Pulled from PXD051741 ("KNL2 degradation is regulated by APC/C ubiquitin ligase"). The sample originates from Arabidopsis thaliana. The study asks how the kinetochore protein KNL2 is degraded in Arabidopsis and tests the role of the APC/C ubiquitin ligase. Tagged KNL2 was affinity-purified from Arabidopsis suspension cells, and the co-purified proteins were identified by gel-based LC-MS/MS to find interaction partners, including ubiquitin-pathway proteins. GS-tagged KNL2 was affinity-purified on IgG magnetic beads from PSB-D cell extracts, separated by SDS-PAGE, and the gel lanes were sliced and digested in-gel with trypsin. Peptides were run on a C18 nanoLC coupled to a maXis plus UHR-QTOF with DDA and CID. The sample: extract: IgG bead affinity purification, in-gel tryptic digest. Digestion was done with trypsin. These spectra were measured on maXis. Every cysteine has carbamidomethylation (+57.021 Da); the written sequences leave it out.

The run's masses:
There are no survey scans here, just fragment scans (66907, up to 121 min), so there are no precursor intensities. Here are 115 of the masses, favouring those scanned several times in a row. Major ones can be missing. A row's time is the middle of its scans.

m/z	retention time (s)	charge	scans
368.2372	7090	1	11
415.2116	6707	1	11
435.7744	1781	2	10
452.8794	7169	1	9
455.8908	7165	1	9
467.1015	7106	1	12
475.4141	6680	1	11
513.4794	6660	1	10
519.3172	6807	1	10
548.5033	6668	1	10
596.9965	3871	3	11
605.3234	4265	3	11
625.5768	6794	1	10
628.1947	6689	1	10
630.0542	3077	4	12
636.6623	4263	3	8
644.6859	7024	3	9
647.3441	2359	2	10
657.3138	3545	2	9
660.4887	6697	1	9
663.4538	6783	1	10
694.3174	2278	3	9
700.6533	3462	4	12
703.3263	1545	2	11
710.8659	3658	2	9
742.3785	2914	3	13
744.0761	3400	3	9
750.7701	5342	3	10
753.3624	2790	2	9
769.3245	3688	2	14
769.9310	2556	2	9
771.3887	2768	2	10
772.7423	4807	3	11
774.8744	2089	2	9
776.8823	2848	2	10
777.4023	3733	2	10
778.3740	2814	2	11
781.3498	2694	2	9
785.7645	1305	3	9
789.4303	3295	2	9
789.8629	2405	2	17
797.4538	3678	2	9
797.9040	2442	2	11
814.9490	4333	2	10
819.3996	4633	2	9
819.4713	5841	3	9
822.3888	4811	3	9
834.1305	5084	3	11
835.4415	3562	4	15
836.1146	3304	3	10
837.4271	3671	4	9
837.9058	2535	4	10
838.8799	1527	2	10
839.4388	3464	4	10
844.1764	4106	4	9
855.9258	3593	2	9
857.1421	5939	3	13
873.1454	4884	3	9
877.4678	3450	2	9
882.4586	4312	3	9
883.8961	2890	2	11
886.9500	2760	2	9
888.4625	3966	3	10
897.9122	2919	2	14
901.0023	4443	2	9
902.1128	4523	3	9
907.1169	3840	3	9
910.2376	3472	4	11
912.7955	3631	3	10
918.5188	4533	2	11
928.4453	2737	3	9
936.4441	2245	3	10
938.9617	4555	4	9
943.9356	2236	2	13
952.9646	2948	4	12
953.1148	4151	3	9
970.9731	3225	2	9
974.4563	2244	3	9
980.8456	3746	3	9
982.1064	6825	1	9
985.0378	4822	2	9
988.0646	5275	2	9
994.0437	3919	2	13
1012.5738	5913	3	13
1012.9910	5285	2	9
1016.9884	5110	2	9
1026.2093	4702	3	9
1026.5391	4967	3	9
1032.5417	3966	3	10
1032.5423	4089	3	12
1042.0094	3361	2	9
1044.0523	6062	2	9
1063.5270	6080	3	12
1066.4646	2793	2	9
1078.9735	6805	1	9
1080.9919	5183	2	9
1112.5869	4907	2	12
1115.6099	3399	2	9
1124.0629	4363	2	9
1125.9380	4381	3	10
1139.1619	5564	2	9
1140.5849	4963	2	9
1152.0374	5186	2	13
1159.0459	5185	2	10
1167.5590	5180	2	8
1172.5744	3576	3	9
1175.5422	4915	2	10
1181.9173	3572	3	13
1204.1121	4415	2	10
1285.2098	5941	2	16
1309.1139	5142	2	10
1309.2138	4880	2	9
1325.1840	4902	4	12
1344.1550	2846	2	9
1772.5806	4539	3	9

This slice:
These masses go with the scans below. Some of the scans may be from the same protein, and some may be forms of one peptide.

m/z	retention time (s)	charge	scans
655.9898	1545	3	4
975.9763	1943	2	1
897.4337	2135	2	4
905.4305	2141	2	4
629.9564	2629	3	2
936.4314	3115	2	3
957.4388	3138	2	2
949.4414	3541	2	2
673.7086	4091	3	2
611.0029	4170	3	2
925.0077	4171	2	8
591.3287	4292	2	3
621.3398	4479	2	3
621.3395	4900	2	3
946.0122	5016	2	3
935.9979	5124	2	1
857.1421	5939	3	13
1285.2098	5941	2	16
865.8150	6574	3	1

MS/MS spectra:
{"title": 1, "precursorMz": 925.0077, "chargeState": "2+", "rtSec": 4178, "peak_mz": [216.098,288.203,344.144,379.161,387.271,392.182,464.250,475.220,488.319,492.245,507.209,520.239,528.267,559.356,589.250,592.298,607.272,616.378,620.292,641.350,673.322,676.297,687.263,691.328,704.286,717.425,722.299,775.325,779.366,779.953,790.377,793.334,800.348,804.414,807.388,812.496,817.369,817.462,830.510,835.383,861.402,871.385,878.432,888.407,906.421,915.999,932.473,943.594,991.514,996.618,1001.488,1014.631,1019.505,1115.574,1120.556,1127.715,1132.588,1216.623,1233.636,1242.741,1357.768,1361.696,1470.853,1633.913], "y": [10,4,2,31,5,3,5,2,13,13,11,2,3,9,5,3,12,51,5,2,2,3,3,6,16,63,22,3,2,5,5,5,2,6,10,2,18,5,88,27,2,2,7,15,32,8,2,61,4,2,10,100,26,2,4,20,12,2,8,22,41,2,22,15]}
Top hit: SQYLDDIAILTGATVIR
Confidence: confident
Fragment matches: 216.10: b2 | 288.20: y2 | 344.14: LDD internal | 379.16: b3 | 387.27: y3 | 392.18: YLD internal | 464.25: a4 | 475.22: b4-NH3 | 488.32: y4 | 492.25: b4 | 507.21: YLDD internal | 520.24: QYLD internal | 559.36: y5 | 607.27: b5 | 616.38: y6 | 704.29: b6-H2O | 717.43: y7 | 722.30: b6 | 807.39: a7 | 812.50: y8-H2O | 817.37: b7-H2O | 817.46: y15²⁺ | 830.51: y8 | 835.38: b7 | 878.43: a8 | 888.41: b8-H2O | 906.42: b8 | 916.00: precursor-H2O²⁺ | 943.59: y9 | 991.51: a9 | 996.62: y10-H2O | 1001.49: b9-H2O | 1014.63: y10 | 1019.51: b9 | 1127.72: y11 | 1132.59: b10 | 1233.64: b11 | 1242.74: y12 | 1357.77: y13 | 1361.70: b13 | 1470.85: y14 | 1633.91: y15

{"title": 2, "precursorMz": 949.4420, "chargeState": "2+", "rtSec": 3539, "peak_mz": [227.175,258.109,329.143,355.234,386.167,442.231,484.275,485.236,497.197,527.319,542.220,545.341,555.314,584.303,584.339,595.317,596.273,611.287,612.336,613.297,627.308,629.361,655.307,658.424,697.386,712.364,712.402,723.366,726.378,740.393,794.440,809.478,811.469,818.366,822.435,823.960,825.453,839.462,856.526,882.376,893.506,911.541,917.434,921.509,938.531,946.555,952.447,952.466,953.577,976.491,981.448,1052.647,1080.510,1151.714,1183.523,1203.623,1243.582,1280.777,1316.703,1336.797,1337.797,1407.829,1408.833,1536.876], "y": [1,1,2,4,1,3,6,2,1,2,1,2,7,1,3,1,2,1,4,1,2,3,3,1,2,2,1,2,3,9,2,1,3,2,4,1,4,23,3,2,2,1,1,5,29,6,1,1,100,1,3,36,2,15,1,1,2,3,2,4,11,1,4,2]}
Top hit: (+26.02)-SAENNLYVVEGMQFDR
Confidence: possible
Fragment matches: 542.22: b5 | 627.31: a6 | 655.31: b6 | 818.37: b7 | 882.38: y7 | 917.43: b8 | 981.45: y8 | 1080.51: y9 | 1243.58: y10

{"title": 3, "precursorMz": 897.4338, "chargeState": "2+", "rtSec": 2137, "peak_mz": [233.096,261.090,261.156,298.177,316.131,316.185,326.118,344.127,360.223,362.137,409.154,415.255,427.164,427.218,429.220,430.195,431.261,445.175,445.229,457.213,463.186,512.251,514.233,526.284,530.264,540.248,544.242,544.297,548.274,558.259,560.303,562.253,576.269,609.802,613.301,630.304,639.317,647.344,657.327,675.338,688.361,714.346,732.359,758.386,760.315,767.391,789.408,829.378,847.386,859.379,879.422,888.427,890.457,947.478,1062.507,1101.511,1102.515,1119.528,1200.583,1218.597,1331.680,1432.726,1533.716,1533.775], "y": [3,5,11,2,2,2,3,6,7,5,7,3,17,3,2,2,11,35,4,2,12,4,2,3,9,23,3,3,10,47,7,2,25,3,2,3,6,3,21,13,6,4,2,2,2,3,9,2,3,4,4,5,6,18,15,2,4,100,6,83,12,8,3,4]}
Top hit: EMTTIVGDGTTQEAVNK
Confidence: confident
Fragment matches: 233.10: a2 | 261.09: b2 | 261.16: y2 | 298.18: TTI-H2O internal | 316.19: TTI internal | 344.13: b3-H2O | 360.22: y3 | 362.14: b3 | 415.26: TTIV internal | 430.20: TQEA internal | 431.26: y4 | 445.18: b4-H2O | 463.19: b4 | 548.27: a5 | 558.26: b5-H2O | 560.30: y5 | 576.27: b5 | 609.80: y12²⁺ | 647.34: a6 | 657.33: b6-H2O | 675.34: b6 | 688.36: y6 | 714.35: b7-H2O | 732.36: b7 | 758.39: y15-H2O²⁺ | 767.39: y15²⁺ | 789.41: y7 | 829.38: b8-H2O | 847.39: b8 | 888.43: precursor-H2O²⁺ | 890.46: y8 | 947.48: y9 | 1062.51: y10 | 1101.51: y11-H2O | 1119.53: y11 | 1200.58: y12-H2O | 1218.60: y12 | 1331.68: y13 | 1432.73: y14 | 1533.72: b15 | 1533.78: y15

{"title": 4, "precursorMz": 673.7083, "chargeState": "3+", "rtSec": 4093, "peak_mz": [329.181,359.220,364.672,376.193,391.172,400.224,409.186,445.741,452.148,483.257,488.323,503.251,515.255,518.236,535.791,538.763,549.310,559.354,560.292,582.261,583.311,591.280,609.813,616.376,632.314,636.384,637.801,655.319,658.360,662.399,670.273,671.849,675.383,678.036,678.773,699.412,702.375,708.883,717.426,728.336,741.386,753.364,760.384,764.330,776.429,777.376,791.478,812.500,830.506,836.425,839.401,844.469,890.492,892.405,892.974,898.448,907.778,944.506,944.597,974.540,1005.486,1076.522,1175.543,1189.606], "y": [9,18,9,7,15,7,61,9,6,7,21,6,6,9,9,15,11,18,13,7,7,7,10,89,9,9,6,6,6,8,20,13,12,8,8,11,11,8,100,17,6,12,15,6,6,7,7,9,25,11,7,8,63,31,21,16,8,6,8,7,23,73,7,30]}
Top hit: no confident match

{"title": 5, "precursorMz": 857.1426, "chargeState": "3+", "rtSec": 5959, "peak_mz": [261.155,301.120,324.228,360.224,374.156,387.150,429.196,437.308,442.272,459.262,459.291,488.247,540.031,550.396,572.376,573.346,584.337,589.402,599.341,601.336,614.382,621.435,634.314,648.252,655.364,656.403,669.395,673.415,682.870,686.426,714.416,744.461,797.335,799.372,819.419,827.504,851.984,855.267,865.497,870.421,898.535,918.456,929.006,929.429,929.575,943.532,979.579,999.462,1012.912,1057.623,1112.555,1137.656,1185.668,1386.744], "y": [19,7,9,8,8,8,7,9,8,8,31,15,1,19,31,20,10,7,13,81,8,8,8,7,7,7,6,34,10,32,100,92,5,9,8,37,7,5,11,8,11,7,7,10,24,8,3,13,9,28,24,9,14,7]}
Top hit: GGYPILIIAEDIEQEALATLVVNK
Confidence: confident
Fragment matches: 261.16: y2 | 324.23: PIL internal | 360.22: y3 | 387.15: EQE internal | 429.20: IAED internal | 437.31: PILI internal | 459.29: y4 | 488.25: b5 | 550.40: PILII internal | 572.38: y5 | 584.34: y11-H2O²⁺ | 601.34: b6 | 621.44: PILIIA internal | 656.40: y6-NH3 | 673.42: y6 | 686.43: a7 | 714.42: b7 | 744.46: y7 | 827.50: b8 | 898.54: b9 | 1057.62: y10 | 1137.66: y21-H2O²⁺ | 1185.67: y11

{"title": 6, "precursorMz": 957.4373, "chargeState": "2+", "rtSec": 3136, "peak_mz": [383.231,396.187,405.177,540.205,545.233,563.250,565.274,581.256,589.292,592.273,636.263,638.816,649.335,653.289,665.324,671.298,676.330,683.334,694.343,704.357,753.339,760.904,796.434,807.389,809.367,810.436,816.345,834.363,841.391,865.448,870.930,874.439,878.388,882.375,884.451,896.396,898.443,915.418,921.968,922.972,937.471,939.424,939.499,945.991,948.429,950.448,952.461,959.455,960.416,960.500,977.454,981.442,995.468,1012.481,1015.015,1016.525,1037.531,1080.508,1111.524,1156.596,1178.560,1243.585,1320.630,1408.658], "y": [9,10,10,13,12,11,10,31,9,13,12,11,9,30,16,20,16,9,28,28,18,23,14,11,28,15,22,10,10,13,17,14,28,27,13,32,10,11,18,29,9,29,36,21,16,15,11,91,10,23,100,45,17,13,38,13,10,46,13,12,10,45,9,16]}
Top hit: no peptide assigned

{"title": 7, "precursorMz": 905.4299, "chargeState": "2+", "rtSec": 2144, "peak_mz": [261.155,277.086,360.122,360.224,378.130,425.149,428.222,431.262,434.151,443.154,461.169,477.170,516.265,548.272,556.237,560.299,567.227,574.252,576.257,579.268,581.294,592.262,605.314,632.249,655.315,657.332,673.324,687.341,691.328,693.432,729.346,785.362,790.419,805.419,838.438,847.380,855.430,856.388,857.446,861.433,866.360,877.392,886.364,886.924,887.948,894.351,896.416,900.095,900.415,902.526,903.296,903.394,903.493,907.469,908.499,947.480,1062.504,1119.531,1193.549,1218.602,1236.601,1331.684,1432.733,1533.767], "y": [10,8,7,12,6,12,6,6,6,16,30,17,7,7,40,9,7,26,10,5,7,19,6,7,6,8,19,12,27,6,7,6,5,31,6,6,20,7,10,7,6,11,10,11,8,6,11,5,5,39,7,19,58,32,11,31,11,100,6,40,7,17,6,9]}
Relative to scan 3, this peptide measures about 15.99 Da heavier. Shared peaks include scan 3's y5, y9, y10, y11, y12, y13, y14 and y15. Moved by the same mass: that scan's b2 to 277.09, b3 to 378.13, b5 to 592.26, b6 to 691.33.
Top hit: EM(+15.99)TTIVGDGTTQEAVNK
Confidence: confident
Fragment matches: 261.16: y2 | 277.09: b2 | 360.12: b3-H2O | 360.22: y3 | 378.13: b3 | 431.26: y4 | 461.17: b4-H2O | 560.30: y5 | 574.25: b5-H2O | 592.26: b5 | 657.33: y13-H2O²⁺ | 673.32: b6-H2O | 691.33: b6 | 896.42: precursor-H2O²⁺ | 947.48: y9 | 1062.50: y10 | 1119.53: y11 | 1218.60: y12 | 1331.68: y13 | 1432.73: y14 | 1533.77: y15

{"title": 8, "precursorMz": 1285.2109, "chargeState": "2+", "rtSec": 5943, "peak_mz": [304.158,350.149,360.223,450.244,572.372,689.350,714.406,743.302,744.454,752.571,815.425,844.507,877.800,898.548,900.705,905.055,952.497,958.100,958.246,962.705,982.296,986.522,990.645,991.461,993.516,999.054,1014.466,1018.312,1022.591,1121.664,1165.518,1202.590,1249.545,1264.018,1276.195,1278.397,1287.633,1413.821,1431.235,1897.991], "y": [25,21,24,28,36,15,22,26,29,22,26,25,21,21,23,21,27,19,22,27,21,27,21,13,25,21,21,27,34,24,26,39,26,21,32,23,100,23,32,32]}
Same neutral mass as scan 5, at another charge and at about the same time. Recurring here: that scan's b7, b9, y3, y5 and y7.
Top hit: GGYPILIIAEDIEQEALATLVVNK
Confidence: possible
Fragment matches: 360.22: y3 | 572.37: y5 | 714.41: b7 | 744.45: y7 | 898.55: b9 | 1276.20: precursor-H2O²⁺

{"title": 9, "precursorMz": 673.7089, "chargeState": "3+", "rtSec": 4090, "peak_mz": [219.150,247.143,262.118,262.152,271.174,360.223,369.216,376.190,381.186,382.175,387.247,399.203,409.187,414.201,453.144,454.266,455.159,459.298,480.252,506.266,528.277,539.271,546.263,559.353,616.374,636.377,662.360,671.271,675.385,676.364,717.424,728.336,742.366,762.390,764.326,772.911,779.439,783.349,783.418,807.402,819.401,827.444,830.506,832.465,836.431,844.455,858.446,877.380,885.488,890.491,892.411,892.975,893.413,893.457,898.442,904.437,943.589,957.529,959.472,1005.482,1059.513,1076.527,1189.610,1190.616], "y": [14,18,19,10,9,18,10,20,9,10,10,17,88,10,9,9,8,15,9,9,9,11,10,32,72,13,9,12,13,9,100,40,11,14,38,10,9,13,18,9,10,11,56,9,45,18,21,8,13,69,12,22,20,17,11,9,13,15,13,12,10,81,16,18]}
Top hit: unassigned

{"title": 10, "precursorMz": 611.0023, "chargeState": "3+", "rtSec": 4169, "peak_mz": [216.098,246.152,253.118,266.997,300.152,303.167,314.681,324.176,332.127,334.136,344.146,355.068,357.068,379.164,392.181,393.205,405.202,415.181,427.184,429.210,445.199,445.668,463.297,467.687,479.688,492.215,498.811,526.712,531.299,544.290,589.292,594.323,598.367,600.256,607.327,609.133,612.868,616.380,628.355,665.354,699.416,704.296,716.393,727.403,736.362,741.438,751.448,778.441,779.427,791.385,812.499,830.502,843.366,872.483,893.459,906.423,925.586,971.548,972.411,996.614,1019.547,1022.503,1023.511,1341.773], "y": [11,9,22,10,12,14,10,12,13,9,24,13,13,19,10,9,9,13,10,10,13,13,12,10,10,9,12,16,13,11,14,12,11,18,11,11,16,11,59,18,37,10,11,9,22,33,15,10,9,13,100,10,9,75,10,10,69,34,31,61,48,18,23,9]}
Top hit: unassigned

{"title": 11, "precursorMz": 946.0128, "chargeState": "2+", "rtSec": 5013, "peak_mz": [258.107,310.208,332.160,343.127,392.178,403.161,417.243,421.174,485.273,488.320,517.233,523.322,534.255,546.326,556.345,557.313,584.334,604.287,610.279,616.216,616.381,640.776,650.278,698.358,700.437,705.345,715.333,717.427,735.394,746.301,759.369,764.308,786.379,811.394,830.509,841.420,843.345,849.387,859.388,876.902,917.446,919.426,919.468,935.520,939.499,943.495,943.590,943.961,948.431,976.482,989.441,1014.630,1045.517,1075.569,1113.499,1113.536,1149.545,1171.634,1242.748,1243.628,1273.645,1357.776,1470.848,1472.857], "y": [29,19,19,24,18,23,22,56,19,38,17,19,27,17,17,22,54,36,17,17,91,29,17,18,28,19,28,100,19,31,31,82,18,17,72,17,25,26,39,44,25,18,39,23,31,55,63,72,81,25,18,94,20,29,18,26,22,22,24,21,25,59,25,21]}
Relative to scan 1, the neutral mass is about 42.01 Da heavier. Shared peaks include scan 1's y6, y7, y8, y9, y10, y12, y13 and y14. Shifted by that mass: that scan's b2 to 258.11, b3 to 421.17, b4 to 534.26, b6 to 764.31, b8 to 948.43.
Top hit: (+42.01)-SQYLDDIAILTGATVIR
Confidence: probable
Fragment matches: 258.11: b2 | 403.16: b3-H2O | 421.17: b3 | 488.32: y4 | 517.23: b4-NH3 | 534.26: b4 | 616.38: y6 | 717.43: y7 | 746.30: b6-H2O | 764.31: b6 | 830.51: y8 | 859.39: b7-H2O | 943.59: y9 | 948.43: b8 | 1014.63: y10 | 1242.75: y12 | 1357.78: y13 | 1470.85: y14

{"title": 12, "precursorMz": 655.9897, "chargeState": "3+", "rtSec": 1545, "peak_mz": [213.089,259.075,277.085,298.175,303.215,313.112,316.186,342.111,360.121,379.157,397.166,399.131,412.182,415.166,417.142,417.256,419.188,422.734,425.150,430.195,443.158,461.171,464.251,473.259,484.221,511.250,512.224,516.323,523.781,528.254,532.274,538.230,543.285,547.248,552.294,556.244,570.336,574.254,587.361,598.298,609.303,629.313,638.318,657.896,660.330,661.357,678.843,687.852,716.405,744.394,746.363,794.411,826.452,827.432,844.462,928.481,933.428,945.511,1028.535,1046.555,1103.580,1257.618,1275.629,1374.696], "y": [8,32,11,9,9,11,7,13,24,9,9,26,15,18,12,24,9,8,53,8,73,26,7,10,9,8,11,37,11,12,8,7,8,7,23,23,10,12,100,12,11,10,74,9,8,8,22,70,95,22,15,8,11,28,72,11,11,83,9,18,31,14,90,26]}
Compared with scan 7, this peptide measures about 156.10 Da heavier. Shared peaks include that scan's b2. Shifted by that mass: scan 7's y2 to 417.26 (y3 here), y3 to 516.32 (y4 here), y4 to 587.36 (y5 here), y5 to 716.41 (y6 here), y9 to 1103.58 (y10 here).
Top hit: EM(+15.99)TTIVGDGTTQEAVNKR
Confidence: confident
Fragment matches: 259.08: b2-H2O | 277.09: b2 | 298.18: TTI-H2O internal | 303.22: y2 | 316.19: TTI internal | 360.12: b3-H2O | 417.26: y3 | 422.73: y7²⁺ | 430.20: TQEA internal | 461.17: b4-H2O | 464.25: y8-H2O²⁺ | 473.26: y8²⁺ | 516.32: y4 | 523.78: y9²⁺ | 543.29: y10-H2O²⁺ | 552.29: y10²⁺ | 570.34: y5-NH3 | 574.25: b5-H2O | 587.36: y5 | 629.31: y12-H2O²⁺ | 638.32: y12²⁺ | 678.84: y13-H2O²⁺ | 687.85: y13²⁺ | 716.41: y6 | 744.39: y14²⁺ | 826.45: y7-H2O | 827.43: y7-NH3 | 844.46: y7 | 928.48: y8-NH3 | 945.51: y8 | 1046.56: y9 | 1103.58: y10 | 1257.62: y12-H2O | 1275.63: y12 | 1374.70: y13

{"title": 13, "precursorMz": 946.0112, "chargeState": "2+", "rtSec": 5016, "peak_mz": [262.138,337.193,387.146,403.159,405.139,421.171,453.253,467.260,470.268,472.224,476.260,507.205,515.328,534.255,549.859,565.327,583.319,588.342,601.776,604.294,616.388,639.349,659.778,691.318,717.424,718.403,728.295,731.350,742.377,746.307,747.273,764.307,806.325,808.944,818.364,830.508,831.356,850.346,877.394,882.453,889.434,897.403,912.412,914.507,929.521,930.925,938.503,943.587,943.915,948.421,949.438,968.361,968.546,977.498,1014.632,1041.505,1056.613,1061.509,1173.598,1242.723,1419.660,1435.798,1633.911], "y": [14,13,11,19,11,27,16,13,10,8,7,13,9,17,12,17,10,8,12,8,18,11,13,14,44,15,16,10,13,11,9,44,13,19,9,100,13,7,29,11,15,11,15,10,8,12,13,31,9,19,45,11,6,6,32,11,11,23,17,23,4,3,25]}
The same precursor as scan 11 and at about the same time. The peaks in common include scan 11's b4, b6, b8, y7, y8, y9, y10 and y12.
Top hit: (+42.01)-SQYLDDIAILTGATVIR
Confidence: probable
Fragment matches: 403.16: b3-H2O | 421.17: b3 | 507.21: YLDD internal | 534.26: b4 | 717.42: y7 | 746.31: b6-H2O | 747.27: b6-NH3 | 764.31: b6 | 808.94: y15-NH3²⁺ | 830.51: y8 | 877.39: b7 | 943.59: y9 | 948.42: b8 | 1014.63: y10 | 1061.51: b9 | 1242.72: y12 | 1633.91: y15

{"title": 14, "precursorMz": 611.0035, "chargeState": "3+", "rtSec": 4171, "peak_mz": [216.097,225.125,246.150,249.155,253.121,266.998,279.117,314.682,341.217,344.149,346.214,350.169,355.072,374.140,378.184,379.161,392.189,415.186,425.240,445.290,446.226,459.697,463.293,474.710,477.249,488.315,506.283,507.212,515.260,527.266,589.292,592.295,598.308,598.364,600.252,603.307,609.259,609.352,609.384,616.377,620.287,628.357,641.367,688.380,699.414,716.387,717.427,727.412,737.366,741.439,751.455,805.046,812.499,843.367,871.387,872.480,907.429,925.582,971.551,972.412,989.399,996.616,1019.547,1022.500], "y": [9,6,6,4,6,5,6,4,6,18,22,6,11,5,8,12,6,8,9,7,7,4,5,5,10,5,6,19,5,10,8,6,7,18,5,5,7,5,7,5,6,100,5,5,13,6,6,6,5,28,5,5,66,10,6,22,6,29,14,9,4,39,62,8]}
Against scan 1, the neutral mass is about 18.01 Da lighter. Shared peaks include that scan's b2, b3, y4 and y6. Moved by the same mass: that scan's y7 to 699.41, y8 to 812.50, y9 to 925.58, y10 to 996.62.
Top hit: SQYLDDIAILT(-18.01)GATVIR
Confidence: likely
Alternatives: SQYLDDIAILTGAT(-18.01)VIR (unlikely)
Fragment matches for the leading candidate: 216.10: b2 | 379.16: b3 | 463.29: y9²⁺ | 488.32: y4 | 598.36: y6-H2O | 616.38: y6 | 699.41: y7 | 812.50: y8 | 872.48: y16²⁺ | 925.58: y9 | 996.62: y10

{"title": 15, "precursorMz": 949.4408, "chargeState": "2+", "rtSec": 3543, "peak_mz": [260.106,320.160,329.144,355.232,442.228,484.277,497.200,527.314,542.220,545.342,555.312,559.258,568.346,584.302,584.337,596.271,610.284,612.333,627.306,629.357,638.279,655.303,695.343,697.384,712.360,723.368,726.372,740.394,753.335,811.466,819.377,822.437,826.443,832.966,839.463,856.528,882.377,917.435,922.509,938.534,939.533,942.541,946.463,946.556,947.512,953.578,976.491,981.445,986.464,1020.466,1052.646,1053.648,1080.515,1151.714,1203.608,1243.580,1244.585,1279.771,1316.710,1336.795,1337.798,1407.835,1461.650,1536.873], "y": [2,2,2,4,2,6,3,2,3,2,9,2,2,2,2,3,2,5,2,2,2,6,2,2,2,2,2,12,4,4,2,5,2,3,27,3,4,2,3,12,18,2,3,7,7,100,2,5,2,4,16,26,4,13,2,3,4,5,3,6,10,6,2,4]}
Top hit: (+26.02)-SAENNLYVVEGMQFDR
Confidence: possible
Fragment matches: 542.22: b5 | 627.31: a6 | 638.28: b6-NH3 | 655.30: b6 | 753.34: y6 | 882.38: y7 | 917.44: b8 | 981.45: y8 | 1080.52: y9 | 1243.58: y10 | 1244.59: y10 iso1

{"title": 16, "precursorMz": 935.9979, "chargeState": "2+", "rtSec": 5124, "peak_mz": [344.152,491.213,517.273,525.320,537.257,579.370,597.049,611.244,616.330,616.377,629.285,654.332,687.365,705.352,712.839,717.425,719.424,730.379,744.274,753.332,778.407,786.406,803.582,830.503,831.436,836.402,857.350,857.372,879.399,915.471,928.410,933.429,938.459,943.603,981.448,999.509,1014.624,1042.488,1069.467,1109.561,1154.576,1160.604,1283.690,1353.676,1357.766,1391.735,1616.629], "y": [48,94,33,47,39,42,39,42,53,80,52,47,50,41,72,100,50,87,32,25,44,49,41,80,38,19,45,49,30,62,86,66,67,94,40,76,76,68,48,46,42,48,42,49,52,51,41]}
Top hit: SQYLDDIAILTGATVIR with a sodium ion in place of a proton (+21.982 Da) (unlocalised)
Confidence: possible
Fragment matches: 611.24: b5-H2O | 616.38: y6 | 717.43: y7 | 744.27: b6 | 830.50: y8 | 857.37: b7 | 928.41: b8 | 943.60: y9 | 1014.62: y10 | 1154.58: b10

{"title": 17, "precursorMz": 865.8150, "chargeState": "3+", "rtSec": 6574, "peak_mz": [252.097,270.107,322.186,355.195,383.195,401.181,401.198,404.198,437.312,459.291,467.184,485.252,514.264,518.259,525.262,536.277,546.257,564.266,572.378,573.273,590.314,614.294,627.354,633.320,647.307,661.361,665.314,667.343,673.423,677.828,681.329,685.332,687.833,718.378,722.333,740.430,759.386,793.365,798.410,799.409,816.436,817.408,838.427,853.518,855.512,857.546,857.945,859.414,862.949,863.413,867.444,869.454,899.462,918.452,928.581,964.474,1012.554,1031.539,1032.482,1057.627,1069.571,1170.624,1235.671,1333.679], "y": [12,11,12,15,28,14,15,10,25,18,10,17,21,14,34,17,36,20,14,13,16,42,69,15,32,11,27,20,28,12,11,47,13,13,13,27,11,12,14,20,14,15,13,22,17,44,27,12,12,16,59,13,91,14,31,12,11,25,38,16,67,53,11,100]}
Top hit: (+26.02)-GGYPILIIAEDIEQEALATLVVNK
Confidence: possible
Fragment matches: 401.18: b4 | 437.31: PILI internal | 459.29: y4 | 514.26: b5 | 572.38: y5 | 627.35: b6 | 673.42: y6 | 740.43: b7 | 853.52: b8 | 857.55: y8 | 862.95: y16-H2O²⁺ | 928.58: y9 | 1057.63: y10

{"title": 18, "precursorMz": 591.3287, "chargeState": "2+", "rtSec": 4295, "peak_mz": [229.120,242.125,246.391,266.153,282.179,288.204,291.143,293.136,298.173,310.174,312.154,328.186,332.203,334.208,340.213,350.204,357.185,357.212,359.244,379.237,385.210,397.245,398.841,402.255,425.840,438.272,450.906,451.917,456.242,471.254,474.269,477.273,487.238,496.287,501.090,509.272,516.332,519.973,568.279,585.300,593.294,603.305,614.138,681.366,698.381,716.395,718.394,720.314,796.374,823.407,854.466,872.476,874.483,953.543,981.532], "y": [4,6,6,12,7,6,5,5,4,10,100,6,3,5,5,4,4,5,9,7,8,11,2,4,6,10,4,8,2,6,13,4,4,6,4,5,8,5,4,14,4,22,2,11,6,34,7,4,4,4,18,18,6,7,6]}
Top hit: not identified

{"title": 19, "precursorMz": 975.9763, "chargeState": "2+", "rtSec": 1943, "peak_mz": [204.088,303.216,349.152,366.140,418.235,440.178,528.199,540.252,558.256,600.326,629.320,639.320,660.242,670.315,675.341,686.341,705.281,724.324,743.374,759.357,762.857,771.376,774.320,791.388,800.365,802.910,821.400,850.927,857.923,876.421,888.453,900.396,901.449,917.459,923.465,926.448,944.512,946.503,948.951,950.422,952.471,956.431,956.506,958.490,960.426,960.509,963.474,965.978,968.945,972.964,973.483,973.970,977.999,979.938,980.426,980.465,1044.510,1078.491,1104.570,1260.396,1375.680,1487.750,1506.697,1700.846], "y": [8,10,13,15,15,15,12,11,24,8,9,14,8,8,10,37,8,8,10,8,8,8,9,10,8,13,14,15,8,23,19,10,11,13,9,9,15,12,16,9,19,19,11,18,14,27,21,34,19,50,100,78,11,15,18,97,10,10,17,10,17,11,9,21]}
Against scan 3, the neutral mass is about 157.09 Da heavier. Recurring here: that scan's b6. Moved by the same mass: scan 3's y2 to 418.24 (y3 here), y7 to 946.50 (y8 here), y9 to 1104.57 (y10 here), y12 to 1375.68 (y13 here).
Top hit: EMTTIVGDGTTQEAVN(+0.98)KR
Confidence: possible
Alternatives: EMTTIVGDGTTQ(+0.98)EAVNKR (unlikely)
Fragment matches for the leading candidate: 303.22: y2 | 418.24: y3 | 558.26: b5-H2O | 675.34: b6 | 946.50: y8 | 1104.57: y10 | 1375.68: y13

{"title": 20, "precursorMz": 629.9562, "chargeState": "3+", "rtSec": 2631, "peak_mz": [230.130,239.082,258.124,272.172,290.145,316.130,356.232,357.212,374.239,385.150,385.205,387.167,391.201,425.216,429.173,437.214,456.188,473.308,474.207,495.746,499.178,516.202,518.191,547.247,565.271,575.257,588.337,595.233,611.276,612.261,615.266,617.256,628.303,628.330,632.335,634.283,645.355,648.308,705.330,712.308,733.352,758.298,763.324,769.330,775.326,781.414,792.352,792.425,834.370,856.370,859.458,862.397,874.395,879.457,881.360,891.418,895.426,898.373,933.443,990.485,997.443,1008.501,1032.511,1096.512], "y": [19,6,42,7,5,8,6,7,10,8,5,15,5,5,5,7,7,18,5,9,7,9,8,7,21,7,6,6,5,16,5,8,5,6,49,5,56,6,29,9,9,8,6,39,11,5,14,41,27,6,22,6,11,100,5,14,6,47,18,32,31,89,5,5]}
Top hit: SAENNLYVVEGM(+15.99)QFDR
Confidence: confident
Fragment matches: 290.15: y2 | 385.21: VVEG internal | 429.17: AENN internal | 437.21: y3 | 499.18: b5-NH3 | 516.20: b5 | 565.27: y4 | 611.28: b6-H2O | 612.26: b6-NH3 | 648.31: y5-CH4SO | 705.33: y6-CH4SO | 712.31: y5 | 769.33: y6 | 775.33: b7-NH3 | 792.35: b7 | 834.37: y7-CH4SO | 874.40: b8-NH3 | 891.42: b8 | 898.37: y7 | 933.44: y8-CH4SO | 990.49: b9 | 997.44: y8 | 1032.51: y9-CH4SO | 1096.51: y9

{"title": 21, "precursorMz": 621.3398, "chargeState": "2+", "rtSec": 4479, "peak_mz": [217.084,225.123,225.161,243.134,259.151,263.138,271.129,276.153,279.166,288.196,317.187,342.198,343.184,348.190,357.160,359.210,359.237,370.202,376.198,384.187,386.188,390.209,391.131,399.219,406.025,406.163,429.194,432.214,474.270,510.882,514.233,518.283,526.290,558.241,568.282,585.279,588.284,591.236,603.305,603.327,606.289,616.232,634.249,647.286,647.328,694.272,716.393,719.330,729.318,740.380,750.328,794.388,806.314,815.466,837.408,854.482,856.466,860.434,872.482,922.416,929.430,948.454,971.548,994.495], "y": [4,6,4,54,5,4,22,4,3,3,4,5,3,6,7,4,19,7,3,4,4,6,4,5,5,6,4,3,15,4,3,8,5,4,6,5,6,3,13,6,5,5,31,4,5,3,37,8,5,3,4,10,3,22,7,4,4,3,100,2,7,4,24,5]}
Top hit: (+42.01)-DLVGVLEDAIR
Confidence: likely
Fragment matches: 243.13: a2 | 271.13: b2 | 342.20: a3 | 359.24: y3 | 370.20: b3 | 474.27: y4 | 526.29: b5 | 603.31: y5 | 716.39: y6 | 815.47: y7 | 854.48: y8-H2O | 872.48: y8 | 971.55: y9

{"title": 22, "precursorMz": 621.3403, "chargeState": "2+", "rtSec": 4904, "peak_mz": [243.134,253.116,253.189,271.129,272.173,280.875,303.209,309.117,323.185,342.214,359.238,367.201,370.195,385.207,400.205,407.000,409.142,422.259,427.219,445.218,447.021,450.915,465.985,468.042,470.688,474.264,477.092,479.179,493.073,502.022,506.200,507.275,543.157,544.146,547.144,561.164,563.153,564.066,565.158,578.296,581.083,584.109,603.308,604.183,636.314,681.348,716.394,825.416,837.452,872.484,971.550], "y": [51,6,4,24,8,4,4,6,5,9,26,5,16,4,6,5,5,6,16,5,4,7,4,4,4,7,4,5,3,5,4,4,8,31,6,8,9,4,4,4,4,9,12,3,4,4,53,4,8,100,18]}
Top hit: (+42.01)-DLVGVLEDAIR
Confidence: probable
Fragment matches: 243.13: a2 | 253.12: b2-H2O | 271.13: b2 | 342.21: y3-NH3 | 359.24: y3 | 370.20: b3 | 427.22: b4 | 474.26: y4 | 603.31: y5 | 716.39: y6 | 872.48: y8 | 971.55: y9

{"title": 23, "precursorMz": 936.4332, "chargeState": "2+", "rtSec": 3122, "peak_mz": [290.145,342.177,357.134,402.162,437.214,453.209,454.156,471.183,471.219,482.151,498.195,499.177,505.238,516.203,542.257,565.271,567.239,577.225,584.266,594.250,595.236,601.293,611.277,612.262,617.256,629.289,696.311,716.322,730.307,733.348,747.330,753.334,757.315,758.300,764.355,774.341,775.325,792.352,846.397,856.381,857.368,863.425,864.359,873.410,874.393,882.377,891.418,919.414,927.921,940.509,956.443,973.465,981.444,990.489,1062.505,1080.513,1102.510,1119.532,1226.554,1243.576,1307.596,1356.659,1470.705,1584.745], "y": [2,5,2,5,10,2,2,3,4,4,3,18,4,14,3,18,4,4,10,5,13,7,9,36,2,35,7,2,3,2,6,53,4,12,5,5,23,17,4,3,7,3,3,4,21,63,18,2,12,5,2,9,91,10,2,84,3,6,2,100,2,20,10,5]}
Relative to scan 20, this peptide measures about 15.99 Da lighter. The peaks in common include that scan's b5, b7, b8, b9, y2, y3 and y4. Shifted by that mass: scan 20's y5 to 696.31, y6 to 753.33, y7 to 882.38, y8 to 981.44, y9 to 1080.51.
Top hit: SAENNLYVVEGMQFDR
Confidence: confident
Fragment matches: 290.15: y2 | 342.18: NNL internal | 402.16: b4 | 437.21: y3 | 471.22: ENNL internal | 498.20: b5-H2O | 499.18: b5-NH3 | 505.24: NNLY internal | 516.20: b5 | 565.27: y4 | 601.29: a6 | 611.28: b6-H2O | 612.26: b6-NH3 | 629.29: b6 | 696.31: y5 | 753.33: y6 | 764.36: a7 | 774.34: b7-H2O | 775.33: b7-NH3 | 792.35: b7 | 863.43: a8 | 864.36: y7-H2O | 873.41: b8-H2O | 874.39: b8-NH3 | 882.38: y7 | 891.42: b8 | 927.92: precursor-NH3²⁺ | 973.47: b9-NH3 | 981.44: y8 | 990.49: b9 | 1062.51: y9-H2O | 1080.51: y9 | 1102.51: b10-NH3 | 1119.53: b10 | 1226.55: y10-NH3 | 1243.58: y10 | 1307.60: b12 | 1356.66: y11 | 1470.71: y12 | 1584.75: y13

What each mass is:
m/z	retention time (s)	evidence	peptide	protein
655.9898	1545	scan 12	EM(+15.99)TTIVGDGTTQEAVNKR	CPN60B2
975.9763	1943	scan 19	EMTTIVGDGTTQEAVN(+0.98)KR (uncertain)	CPN60B2, if the peptide is right
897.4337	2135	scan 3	EMTTIVGDGTTQEAVNK	CPN60B2
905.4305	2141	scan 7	EM(+15.99)TTIVGDGTTQEAVNK	CPN60B2
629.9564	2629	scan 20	SAENNLYVVEGM(+15.99)QFDR	CPN60B2 (or a close relative)
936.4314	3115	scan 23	SAENNLYVVEGMQFDR	CPN60B2 (or a close relative)
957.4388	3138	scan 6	unknown	-
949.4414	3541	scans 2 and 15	(+26.02)-SAENNLYVVEGMQFDR (only a guess)	CPN60B2 (or a close relative), if the peptide is right
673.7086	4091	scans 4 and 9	unknown	-
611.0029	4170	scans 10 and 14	SQYLDDIAILT(-18.01)GATVIR (uncertain)	CPN60B2 (or a close relative), if the peptide is right
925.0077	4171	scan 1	SQYLDDIAILTGATVIR	CPN60B2 (or a close relative)
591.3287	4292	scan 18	unknown	-
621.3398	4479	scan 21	(+42.01)-DLVGVLEDAIR (uncertain)	CPN60B2 (or a close relative), if the peptide is right
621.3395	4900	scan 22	(+42.01)-DLVGVLEDAIR	CPN60B2 (or a close relative)
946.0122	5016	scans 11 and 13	(+42.01)-SQYLDDIAILTGATVIR	CPN60B2 (or a close relative)
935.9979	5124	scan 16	SQYLDDIAILTGATVIR, carrying a sodium ion in place of a proton (+21.982 Da) at an undetermined site (only a guess)	CPN60B2 (or a close relative), if the peptide is right
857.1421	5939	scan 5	GGYPILIIAEDIEQEALATLVVNK	CPN60B2 (or a close relative)
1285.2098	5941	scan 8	GGYPILIIAEDIEQEALATLVVNK (uncertain)	CPN60B2 (or a close relative), if the peptide is right
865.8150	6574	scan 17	(+26.02)-GGYPILIIAEDIEQEALATLVVNK (only a guess)	CPN60B2 (or a close relative), if the peptide is right

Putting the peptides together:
- Scans 1, 3, 5, 7, 11, 12, 13, 20, 22 and 23: 6 peptides of Chaperonin 60 subunit beta 2, chloroplastic (CPN60B2, Q9LJE4). These scans cover residues 232-247, 282-316, 336-352 and 378-395 of its 596 residues. 4 of the peptides could also come from a close relative. Scans 2, 8, 14, 15, 16, 17, 19 and 21 may belong here too.